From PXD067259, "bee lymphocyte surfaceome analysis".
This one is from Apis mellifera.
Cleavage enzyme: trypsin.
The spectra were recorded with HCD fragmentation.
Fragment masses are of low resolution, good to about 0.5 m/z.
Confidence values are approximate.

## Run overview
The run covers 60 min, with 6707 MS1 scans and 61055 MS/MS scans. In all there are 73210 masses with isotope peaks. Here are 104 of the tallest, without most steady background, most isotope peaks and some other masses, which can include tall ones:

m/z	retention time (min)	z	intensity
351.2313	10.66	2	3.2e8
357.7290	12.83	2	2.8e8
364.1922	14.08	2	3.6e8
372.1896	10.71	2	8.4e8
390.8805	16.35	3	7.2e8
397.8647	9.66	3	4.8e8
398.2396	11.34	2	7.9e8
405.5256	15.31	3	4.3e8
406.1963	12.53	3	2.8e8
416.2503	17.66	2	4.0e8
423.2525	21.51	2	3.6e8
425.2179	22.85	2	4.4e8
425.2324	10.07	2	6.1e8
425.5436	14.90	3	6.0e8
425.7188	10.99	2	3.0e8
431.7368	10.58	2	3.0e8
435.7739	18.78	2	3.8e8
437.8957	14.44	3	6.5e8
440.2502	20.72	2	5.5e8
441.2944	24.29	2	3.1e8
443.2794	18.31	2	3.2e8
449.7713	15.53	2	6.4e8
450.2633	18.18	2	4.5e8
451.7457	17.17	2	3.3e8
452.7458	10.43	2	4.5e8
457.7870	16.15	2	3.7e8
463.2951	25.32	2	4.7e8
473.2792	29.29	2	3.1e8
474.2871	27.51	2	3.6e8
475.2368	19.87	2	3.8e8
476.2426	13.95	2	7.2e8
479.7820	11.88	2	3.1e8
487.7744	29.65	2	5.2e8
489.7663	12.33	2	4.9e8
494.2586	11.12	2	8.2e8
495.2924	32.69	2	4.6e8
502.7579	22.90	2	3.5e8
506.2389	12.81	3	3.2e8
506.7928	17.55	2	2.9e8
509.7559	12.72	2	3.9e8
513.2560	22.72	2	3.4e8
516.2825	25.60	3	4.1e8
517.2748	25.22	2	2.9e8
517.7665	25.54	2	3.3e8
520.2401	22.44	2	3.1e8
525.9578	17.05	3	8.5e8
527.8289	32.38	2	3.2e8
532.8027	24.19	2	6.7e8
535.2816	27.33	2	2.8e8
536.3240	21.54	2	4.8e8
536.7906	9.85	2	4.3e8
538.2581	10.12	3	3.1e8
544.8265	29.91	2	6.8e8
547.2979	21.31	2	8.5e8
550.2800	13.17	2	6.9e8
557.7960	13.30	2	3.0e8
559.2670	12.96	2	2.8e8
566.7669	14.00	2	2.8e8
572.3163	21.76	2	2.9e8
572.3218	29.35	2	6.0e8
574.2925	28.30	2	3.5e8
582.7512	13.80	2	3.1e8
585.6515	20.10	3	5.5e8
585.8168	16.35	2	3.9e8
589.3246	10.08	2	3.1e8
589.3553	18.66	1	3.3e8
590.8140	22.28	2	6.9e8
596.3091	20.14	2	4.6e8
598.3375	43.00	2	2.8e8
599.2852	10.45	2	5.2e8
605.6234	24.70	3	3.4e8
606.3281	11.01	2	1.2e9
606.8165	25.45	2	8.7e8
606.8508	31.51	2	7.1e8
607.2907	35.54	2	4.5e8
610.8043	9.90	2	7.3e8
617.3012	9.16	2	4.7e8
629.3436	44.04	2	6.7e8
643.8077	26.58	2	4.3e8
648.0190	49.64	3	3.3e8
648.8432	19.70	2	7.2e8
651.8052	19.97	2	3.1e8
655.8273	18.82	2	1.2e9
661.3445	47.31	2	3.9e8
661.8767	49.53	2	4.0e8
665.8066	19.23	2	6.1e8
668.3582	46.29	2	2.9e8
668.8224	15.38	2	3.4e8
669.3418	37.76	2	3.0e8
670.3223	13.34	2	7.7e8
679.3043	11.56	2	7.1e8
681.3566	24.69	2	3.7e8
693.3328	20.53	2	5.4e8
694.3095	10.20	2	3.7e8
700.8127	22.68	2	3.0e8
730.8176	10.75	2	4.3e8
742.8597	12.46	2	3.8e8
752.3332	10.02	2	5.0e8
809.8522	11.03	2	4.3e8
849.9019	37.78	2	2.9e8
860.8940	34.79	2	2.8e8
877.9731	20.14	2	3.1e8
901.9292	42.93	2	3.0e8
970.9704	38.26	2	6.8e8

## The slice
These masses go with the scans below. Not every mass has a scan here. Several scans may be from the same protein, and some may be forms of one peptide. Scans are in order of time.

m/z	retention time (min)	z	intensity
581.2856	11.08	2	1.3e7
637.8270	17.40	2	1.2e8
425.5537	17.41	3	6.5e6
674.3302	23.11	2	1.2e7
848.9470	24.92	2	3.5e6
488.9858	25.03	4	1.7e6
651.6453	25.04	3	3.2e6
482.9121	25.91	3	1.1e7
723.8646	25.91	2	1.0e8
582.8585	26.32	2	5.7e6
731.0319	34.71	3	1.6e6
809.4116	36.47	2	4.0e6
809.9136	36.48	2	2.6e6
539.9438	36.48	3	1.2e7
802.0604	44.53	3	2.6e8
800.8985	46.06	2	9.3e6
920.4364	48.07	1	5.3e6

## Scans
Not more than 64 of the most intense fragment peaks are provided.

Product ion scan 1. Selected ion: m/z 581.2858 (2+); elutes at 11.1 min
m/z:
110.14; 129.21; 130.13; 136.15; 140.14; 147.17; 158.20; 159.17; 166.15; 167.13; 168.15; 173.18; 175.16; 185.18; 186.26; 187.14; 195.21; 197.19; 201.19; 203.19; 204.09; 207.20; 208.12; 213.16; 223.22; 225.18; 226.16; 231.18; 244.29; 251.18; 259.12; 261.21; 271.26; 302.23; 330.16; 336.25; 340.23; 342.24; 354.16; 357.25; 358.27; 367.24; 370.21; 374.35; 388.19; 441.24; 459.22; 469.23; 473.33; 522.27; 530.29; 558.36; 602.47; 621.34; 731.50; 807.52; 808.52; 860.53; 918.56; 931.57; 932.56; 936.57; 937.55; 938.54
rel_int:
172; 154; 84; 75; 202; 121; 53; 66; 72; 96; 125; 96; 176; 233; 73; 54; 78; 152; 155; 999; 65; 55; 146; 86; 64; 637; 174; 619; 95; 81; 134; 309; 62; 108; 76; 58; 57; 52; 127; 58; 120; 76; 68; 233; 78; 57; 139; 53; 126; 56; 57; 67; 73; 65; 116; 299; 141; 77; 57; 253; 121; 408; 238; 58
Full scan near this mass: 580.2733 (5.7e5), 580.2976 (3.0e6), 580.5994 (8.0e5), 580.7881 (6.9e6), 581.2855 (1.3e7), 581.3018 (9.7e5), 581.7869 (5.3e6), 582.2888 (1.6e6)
Suggested sequence: TEAEEEVLNK
Estimated probability: 0.99
Source protein: Small ribosomal subunit protein eS8 (RpS8, O76756)
What each peak is:
147.17  y1
261.21  y2
374.35  y3
473.33  y4
602.47  y5
731.50  y6
860.53  y7
931.57  y8
231.18  b2
302.23  b3
129.21  y1-H2O
244.29  y2-NH3
213.16  b2-H2O
203.19  a2
932.56  y8 13C

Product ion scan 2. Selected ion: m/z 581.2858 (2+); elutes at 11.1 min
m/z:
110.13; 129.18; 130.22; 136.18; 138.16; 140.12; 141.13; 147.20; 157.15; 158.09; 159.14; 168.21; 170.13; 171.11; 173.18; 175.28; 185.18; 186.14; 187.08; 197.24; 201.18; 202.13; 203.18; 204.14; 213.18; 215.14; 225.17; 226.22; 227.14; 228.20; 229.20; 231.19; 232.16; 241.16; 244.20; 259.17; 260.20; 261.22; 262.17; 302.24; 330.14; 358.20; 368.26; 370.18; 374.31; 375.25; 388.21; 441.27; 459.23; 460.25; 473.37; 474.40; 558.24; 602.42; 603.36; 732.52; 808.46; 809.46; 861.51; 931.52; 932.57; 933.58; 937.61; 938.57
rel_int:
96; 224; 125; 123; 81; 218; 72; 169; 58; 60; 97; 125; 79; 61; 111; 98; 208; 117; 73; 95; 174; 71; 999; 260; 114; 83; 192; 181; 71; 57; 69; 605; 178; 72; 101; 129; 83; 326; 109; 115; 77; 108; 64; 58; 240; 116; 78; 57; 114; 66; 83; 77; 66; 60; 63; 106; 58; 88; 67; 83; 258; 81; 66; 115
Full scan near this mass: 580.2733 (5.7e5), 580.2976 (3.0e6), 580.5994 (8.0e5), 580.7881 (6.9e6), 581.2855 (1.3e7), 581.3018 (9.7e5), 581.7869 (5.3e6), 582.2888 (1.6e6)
Same precursor as scan 1 and at about the same time. The peaks in common include scan 1's b2, b3, y1, y2, y3, y4, y5 and y8.
Suggested sequence: TEAEEEVLNK
Estimated probability: 0.99
Source protein: Small ribosomal subunit protein eS8 (RpS8, O76756)
What each peak is:
147.20  y1
261.22  y2
374.31  y3
473.37  y4
602.42  y5
931.52  y8
231.19  b2
302.24  b3
129.18  y1-H2O
244.20  y2-NH3
213.18  b2-H2O
203.18  a2

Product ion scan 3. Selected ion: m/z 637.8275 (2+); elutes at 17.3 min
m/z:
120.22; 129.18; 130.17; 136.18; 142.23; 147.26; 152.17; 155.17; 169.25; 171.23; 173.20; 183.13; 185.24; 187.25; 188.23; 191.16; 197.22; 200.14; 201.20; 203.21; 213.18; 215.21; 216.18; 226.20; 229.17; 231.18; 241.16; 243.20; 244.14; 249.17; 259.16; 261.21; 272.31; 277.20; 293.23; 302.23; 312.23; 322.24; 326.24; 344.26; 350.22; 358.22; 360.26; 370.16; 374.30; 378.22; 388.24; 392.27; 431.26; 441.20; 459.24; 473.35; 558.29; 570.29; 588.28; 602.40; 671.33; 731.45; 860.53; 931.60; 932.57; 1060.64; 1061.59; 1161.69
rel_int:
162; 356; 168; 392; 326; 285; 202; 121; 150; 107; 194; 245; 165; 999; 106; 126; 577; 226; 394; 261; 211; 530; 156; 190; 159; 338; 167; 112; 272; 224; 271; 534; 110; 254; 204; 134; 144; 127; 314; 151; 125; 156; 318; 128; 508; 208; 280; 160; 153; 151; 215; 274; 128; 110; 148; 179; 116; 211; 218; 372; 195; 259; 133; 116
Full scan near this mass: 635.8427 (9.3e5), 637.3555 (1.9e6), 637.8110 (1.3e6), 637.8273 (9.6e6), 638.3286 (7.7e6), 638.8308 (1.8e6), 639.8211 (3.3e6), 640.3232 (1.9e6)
Relative to scan 1, the neutral mass is about 113.08 Da heavier. The peaks in common include that scan's y1, y2, y3, y4, y5, y6, y7 and y8. Moved by the same mass: scan 1's b2 to 344.26 (b3 here).
Suggested sequence: LTEAEEEVLNK
Estimated probability: 0.99
Source protein: Small ribosomal subunit protein eS8 (RpS8, O76756)
What each peak is:
147.26  y1
261.21  y2
374.30  y3
473.35  y4
602.40  y5
731.45  y6
860.53  y7
931.60  y8
1060.64  y9
1161.69  y10
215.21  b2
344.26  b3
129.18  y1-H2O
243.20  y2-H2O
197.22  b2-H2O
326.24  b3-H2O
187.25  a2
932.57  y8 13C
1061.59  y9 13C

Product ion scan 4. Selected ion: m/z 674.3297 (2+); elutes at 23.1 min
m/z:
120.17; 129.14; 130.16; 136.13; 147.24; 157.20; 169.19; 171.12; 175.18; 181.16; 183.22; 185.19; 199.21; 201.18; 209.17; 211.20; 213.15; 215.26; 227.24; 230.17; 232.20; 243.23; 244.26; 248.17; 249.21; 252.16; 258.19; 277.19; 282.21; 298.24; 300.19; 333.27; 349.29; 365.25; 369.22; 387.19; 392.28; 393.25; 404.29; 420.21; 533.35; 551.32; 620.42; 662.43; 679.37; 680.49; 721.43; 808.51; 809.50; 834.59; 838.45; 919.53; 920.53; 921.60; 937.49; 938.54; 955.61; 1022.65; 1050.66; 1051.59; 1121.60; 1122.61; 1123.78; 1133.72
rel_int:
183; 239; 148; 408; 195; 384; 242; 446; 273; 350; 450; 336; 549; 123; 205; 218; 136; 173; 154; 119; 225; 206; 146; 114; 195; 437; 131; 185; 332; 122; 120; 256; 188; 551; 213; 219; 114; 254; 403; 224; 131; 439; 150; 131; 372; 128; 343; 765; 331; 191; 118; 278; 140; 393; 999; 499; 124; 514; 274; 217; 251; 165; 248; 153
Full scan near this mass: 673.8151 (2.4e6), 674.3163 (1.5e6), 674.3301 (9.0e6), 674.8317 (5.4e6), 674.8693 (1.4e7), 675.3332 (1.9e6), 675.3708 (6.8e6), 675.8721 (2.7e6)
Suggested sequence: EPALEEQFATGR
Estimated probability: 0.99
Source protein: Small ribosomal subunit protein eS8 (RpS8, O76756)
What each peak is:
175.18  y1
232.20  y2
333.27  y3
404.29  y4
551.32  y5
679.37  y6
808.51  y7
937.49  y8
1050.66  y9
1121.60  y10
227.24  b2
298.24  b3
157.20  y1-H2O
215.26  y2-NH3
533.35  y5-H2O
662.43  y6-NH3
919.53  y8-H2O
209.17  b2-H2O
393.25  b4-H2O
199.21  a2
120.17  imm. F
680.49  y6 13C
809.50  y7 13C
920.53  y8-H2O 13C
938.54  y8 13C
1051.59  y9 13C
1122.61  y10 13C

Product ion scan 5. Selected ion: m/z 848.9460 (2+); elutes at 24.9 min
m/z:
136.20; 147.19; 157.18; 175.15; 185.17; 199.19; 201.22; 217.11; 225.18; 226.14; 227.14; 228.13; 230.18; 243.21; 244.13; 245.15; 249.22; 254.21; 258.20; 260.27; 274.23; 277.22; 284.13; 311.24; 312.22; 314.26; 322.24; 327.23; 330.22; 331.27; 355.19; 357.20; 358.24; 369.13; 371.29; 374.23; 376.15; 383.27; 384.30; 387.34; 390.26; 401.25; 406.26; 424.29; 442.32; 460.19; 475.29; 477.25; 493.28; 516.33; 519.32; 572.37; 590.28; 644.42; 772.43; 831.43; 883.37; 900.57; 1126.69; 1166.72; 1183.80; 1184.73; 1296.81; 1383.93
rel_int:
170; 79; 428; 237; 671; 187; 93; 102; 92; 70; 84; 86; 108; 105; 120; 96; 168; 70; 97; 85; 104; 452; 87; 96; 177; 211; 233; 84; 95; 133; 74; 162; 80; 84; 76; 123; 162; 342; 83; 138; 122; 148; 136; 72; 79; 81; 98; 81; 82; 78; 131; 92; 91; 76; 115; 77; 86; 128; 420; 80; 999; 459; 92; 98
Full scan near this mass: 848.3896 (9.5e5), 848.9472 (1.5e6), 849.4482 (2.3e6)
Suggested sequence: ALESIGPEQQQEIVR
Estimated probability: 0.99
Source protein: Pumilio homolog 2 isoform X1 (LOC408298, A0A7M7GUU9)
What each peak is:
175.15  y1
274.23  y2
387.34  y3
516.33  y4
644.42  y5
772.43  y6
900.57  y7
1126.69  y9
1183.80  y10
1296.81  y11
1383.93  y12
185.17  b2
314.26  b3
401.25  b4
1166.72  y10-NH3
383.27  b4-H2O
157.18  a2 or y1-H2O
384.30  b4-H2O 13C
1184.73  y10 13C

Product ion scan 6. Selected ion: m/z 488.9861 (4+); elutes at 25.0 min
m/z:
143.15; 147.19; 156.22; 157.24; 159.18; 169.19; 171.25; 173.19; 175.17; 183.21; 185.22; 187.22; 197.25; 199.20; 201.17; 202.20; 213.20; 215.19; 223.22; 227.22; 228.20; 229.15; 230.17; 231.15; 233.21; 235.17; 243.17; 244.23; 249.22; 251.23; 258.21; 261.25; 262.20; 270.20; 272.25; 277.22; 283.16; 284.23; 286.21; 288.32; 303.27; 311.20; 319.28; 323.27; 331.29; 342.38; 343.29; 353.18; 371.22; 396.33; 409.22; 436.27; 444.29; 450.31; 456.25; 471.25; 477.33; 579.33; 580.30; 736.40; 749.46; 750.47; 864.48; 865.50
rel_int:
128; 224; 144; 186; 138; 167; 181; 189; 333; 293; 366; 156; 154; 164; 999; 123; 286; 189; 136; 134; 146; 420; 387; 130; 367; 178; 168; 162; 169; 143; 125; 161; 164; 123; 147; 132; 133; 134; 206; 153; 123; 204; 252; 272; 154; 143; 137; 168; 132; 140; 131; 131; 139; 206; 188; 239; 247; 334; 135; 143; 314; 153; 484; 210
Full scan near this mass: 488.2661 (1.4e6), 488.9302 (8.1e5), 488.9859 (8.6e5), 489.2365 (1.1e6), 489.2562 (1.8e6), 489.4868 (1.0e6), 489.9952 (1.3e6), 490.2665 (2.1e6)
Suggested sequence: DLANHIVEFSQDQHGSR
Estimated probability: 0.85
Source protein: Pumilio homolog 2 isoform X1 (LOC408298, A0A7M7GUU9)
What each peak is:
175.17  y1
262.20  y2
319.28  y3
456.25  y4
229.15  b2
749.46  b13++
201.17  a2
272.25  a3

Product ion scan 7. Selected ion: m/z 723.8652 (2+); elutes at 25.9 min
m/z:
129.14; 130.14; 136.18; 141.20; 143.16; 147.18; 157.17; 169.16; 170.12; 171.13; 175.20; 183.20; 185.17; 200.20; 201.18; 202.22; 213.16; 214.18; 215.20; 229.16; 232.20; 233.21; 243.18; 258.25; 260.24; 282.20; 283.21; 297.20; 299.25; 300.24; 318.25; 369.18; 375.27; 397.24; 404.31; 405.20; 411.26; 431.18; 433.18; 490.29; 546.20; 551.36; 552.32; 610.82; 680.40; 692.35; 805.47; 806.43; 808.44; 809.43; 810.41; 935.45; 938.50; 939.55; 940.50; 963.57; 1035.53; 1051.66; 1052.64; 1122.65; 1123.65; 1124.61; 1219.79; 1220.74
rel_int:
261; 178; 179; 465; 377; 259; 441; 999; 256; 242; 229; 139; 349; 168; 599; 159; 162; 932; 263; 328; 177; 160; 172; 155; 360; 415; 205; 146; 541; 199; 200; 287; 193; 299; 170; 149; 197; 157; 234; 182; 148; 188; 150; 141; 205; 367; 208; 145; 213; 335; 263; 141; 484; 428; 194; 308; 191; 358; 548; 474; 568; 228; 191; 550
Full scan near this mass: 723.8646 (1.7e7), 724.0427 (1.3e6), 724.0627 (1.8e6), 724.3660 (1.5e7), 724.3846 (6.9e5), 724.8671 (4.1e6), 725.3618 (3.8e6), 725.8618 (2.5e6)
Compared with scan 4, the neutral mass is about 99.07 Da heavier. The peaks in common include that scan's y1, y2, y4, y5 and y7. Shifted by that mass: scan 4's b3 to 397.24 (b4 here).
Suggested sequence: VEPALEEQFATGR
Estimated probability: 0.90
Source protein: Small ribosomal subunit protein eS8 (RpS8, O76756)
What each peak is:
175.20  y1
232.20  y2
404.31  y4
551.36  y5
808.44  y7
229.16  b2
397.24  b4
157.17  y1-H2O
214.18  y2-H2O
201.18  a2
369.18  a4

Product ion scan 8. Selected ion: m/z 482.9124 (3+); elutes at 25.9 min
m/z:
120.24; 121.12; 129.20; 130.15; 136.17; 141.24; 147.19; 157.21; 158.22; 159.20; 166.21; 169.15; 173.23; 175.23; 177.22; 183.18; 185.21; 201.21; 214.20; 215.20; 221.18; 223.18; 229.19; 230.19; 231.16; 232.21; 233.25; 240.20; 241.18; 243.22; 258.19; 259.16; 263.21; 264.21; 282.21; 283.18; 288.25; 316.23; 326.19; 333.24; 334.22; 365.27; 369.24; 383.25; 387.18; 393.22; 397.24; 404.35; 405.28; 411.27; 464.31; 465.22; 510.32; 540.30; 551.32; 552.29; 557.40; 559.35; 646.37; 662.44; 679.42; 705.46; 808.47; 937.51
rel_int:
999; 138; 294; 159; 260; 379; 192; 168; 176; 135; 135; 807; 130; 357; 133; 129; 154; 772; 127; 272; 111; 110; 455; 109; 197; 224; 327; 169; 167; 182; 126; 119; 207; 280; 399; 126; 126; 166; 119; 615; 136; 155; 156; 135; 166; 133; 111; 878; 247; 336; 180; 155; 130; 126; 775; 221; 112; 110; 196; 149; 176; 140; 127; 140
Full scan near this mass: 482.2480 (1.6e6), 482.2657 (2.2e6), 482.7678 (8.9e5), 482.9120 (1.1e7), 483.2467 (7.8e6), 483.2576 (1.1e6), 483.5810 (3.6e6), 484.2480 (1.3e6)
The same neutral mass as scan 7, at another charge and at about the same time. Recurring here: that scan's b2, b4, y1, y2, y4, y5 and y7.
Suggested sequence: VEPALEEQFATGR
Estimated probability: 0.99
Source protein: Small ribosomal subunit protein eS8 (RpS8, O76756)
What each peak is:
175.23  y1
232.21  y2
333.24  y3
404.35  y4
551.32  y5
679.42  y6
808.47  y7
937.51  y8
229.19  b2
326.19  b3
397.24  b4
510.32  b5
157.21  y1-H2O
214.20  y2-H2O
215.20  y2-NH3
316.23  y3-NH3
201.21  a2
369.24  a4
120.24  imm. F
405.28  y4 13C
552.29  y5 13C

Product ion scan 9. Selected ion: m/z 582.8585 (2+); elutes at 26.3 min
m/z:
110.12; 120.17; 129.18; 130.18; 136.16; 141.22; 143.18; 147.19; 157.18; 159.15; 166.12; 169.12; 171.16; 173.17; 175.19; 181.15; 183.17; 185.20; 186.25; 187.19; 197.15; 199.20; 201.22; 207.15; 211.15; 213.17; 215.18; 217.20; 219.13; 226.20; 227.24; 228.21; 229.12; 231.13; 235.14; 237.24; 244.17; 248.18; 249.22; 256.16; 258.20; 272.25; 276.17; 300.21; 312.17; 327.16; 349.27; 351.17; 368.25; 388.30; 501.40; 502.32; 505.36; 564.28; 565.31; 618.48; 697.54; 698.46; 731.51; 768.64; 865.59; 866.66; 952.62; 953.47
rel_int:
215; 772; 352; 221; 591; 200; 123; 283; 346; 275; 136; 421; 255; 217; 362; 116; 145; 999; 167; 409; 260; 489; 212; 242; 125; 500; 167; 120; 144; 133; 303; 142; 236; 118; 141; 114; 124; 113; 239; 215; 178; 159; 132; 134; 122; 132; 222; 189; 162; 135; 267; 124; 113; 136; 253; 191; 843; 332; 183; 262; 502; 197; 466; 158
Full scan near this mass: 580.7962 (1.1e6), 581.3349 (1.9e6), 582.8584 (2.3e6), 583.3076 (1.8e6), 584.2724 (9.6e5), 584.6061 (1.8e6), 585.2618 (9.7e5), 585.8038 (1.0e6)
Suggested sequence: LVSPAPVLVNR
Estimated probability: 0.99
Source protein: Pumilio homolog 2 isoform X1 (LOC408298, A0A7M7GUU9)
What each peak is:
175.19  y1
388.30  y3
501.40  y4
697.54  y6
349.27  y6++
768.64  y7
865.59  y8
952.62  y9
213.17  b2
300.21  b3
565.31  b6
157.18  y1-H2O
185.20  a2
272.25  a3
698.46  y6 13C
866.66  y8 13C
953.47  y9 13C

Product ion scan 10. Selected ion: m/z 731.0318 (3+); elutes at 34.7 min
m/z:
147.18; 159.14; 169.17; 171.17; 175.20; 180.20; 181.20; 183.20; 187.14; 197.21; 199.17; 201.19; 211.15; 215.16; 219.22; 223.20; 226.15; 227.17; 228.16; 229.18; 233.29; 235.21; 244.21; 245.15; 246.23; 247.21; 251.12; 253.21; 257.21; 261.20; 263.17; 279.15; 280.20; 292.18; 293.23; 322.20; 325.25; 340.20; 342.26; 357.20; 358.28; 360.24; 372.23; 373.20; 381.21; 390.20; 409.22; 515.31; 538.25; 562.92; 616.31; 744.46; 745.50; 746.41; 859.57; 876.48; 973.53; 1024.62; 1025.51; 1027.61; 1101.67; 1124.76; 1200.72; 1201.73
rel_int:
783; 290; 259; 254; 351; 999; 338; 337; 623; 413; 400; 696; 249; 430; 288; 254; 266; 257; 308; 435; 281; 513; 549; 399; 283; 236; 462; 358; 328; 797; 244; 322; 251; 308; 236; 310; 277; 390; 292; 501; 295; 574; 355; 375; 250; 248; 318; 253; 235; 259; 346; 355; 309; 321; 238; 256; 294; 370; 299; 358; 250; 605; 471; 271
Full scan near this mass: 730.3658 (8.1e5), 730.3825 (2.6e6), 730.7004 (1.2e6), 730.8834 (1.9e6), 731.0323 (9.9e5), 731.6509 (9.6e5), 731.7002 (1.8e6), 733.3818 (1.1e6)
Suggested sequence: no confident match

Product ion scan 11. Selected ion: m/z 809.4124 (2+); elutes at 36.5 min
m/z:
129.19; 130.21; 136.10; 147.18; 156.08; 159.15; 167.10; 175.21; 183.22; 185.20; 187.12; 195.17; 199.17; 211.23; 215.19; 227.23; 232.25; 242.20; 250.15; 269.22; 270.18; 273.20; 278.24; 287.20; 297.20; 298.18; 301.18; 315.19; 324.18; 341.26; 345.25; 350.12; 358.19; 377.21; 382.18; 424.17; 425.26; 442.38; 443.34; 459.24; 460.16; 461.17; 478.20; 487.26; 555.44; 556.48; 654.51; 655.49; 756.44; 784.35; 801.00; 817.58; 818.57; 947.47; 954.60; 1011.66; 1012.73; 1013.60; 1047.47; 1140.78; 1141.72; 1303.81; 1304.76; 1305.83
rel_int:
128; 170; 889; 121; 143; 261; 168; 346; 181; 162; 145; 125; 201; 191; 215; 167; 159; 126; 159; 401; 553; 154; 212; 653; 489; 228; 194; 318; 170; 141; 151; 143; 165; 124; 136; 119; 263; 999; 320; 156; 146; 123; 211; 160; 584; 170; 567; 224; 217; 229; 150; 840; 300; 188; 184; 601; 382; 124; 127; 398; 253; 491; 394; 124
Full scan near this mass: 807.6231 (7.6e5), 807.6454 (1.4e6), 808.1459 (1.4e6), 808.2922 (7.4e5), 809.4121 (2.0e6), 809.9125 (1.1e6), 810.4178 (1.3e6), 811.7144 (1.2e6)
Suggested sequence: QWYEGHYVLPLGR
Estimated probability: 0.99
Source protein: Small ribosomal subunit protein eS8 (RpS8, O76756)
What each peak is:
175.21  y1
232.25  y2
345.25  y3
442.38  y4
555.44  y5
654.51  y6
817.58  y7
954.60  y8
1011.66  y9
1140.78  y10
1303.81  y11
315.19  b2
478.20  b3
215.19  y2-NH3
425.26  y4-NH3
297.20  b2-H2O
784.35  b6-NH3
947.47  b7-NH3
287.20  a2
136.10  imm. Y
159.15  imm. W
443.34  y4 13C
556.48  y5 13C
655.49  y6 13C
818.57  y7 13C
1012.73  y9 13C
1141.72  y10 13C
1304.76  y11 13C

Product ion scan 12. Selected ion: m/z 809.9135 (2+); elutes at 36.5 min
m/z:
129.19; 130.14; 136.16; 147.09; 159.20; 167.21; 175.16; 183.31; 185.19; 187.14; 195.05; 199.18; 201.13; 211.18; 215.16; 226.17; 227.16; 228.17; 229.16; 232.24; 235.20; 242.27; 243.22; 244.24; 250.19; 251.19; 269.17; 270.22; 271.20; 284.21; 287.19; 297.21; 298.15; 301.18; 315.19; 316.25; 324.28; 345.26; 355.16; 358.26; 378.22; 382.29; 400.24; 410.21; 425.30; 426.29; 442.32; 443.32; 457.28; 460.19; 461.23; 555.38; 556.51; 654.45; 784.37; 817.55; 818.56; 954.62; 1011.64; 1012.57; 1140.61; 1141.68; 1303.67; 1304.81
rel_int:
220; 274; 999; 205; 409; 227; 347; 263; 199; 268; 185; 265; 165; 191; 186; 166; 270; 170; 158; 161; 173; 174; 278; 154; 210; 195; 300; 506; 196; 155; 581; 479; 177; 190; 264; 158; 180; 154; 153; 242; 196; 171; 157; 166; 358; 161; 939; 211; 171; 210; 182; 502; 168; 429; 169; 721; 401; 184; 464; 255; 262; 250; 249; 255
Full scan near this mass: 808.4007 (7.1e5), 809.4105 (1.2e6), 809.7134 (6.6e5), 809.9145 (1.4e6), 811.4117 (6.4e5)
Suggested sequence: QWYEGHYVLPLGR selected as M+1
Estimated probability: 0.99
Source protein: Small ribosomal subunit protein eS8 (RpS8, O76756)
What each peak is:
175.16  y1
232.24  y2
345.26  y3
442.32  y4
555.38  y5
654.45  y6
817.55  y7
954.62  y8
1011.64  y9
1140.61  y10
1303.67  y11
315.19  b2
215.16  y2-NH3
425.30  y4-NH3
297.21  b2-H2O
460.19  b3-H2O
784.37  b6-NH3
287.19  a2
136.16  imm. Y
159.20  imm. W
443.32  y4 13C
556.51  y5 13C
818.56  y7 13C
1012.57  y9 13C
1304.81  y11 13C

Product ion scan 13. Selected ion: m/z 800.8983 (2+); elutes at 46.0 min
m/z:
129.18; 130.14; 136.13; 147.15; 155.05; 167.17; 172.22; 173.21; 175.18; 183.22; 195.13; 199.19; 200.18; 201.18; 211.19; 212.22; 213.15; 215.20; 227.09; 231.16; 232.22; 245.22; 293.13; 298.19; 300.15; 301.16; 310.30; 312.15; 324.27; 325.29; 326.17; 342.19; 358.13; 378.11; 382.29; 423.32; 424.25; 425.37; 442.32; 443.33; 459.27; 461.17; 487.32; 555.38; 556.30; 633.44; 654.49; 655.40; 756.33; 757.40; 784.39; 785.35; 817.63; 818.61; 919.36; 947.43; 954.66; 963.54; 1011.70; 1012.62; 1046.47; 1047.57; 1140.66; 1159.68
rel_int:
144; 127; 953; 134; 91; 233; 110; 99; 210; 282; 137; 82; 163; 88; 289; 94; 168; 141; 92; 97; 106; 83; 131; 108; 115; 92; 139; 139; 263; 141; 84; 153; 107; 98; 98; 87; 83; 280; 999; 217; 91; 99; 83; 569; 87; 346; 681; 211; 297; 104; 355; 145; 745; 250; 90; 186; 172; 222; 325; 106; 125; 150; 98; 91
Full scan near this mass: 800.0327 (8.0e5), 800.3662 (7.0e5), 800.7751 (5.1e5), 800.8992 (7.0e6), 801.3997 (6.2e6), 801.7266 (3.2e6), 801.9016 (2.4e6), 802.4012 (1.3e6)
Compared with scan 11, the neutral mass is about 17.03 Da lighter. The peaks in common include that scan's y2, y4, y5, y6, y7, y8, y9 and y10. Shifted by that mass: that scan's b2 to 298.19, b3 to 461.17.
Suggested sequence: [-17.0265]-QWYEGHYVLPLGR
Estimated probability: 0.99
Source protein: Small ribosomal subunit protein eS8 (RpS8, O76756)
What each peak is:
175.18  y1
232.22  y2
442.32  y4
555.38  y5
654.49  y6
817.63  y7
954.66  y8
1011.70  y9
1140.66  y10
298.19  b2
461.17  b3
784.39  b6
947.43  b7
1046.47  b8
1159.68  b9
215.20  y2-NH3
756.33  a6
136.13  imm. Y
443.33  y4 13C
556.30  y5 13C
655.40  y6 13C
785.35  b6 13C
818.61  y7 13C
1012.62  y9 13C

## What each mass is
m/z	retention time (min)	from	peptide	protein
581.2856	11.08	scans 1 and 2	TEAEEEVLNK	RpS8
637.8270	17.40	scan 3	LTEAEEEVLNK	RpS8
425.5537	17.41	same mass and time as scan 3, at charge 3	LTEAEEEVLNK	RpS8
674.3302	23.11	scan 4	EPALEEQFATGR	RpS8
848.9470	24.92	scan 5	ALESIGPEQQQEIVR	Pumilio homolog 2 isoform X1 (A0A7M7GUU9)
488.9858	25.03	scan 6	DLANHIVEFSQDQHGSR	Pumilio homolog 2 isoform X1 (A0A7M7GUU9)
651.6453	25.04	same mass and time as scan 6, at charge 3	DLANHIVEFSQDQHGSR	Pumilio homolog 2 isoform X1 (A0A7M7GUU9)
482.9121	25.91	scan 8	VEPALEEQFATGR	RpS8
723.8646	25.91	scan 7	VEPALEEQFATGR	RpS8
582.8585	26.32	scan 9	LVSPAPVLVNR	Pumilio homolog 2 isoform X1 (A0A7M7GUU9)
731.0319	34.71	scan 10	unlabelled	-
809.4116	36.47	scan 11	QWYEGHYVLPLGR	RpS8
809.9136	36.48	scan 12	QWYEGHYVLPLGR selected as M+1	RpS8
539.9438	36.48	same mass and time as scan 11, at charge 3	QWYEGHYVLPLGR	RpS8
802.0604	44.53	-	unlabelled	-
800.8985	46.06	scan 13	[-17.0265]-QWYEGHYVLPLGR	RpS8
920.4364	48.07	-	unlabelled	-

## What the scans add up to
- Scans 1, 2, 3, 4, 7, 8, 11, 12 and 13: 5 peptides of Small ribosomal subunit protein eS8 (RpS8, O76756). These scans cover residues 111-123, 129-139 and 158-170 of its 208 residues.
- Scans 5, 6 and 9: 3 peptides of Pumilio homolog 2 isoform X1 (LOC408298, A0A7M7GUU9). These scans cover residues 630-640, 877-893 and 970-984 of its 1240 residues.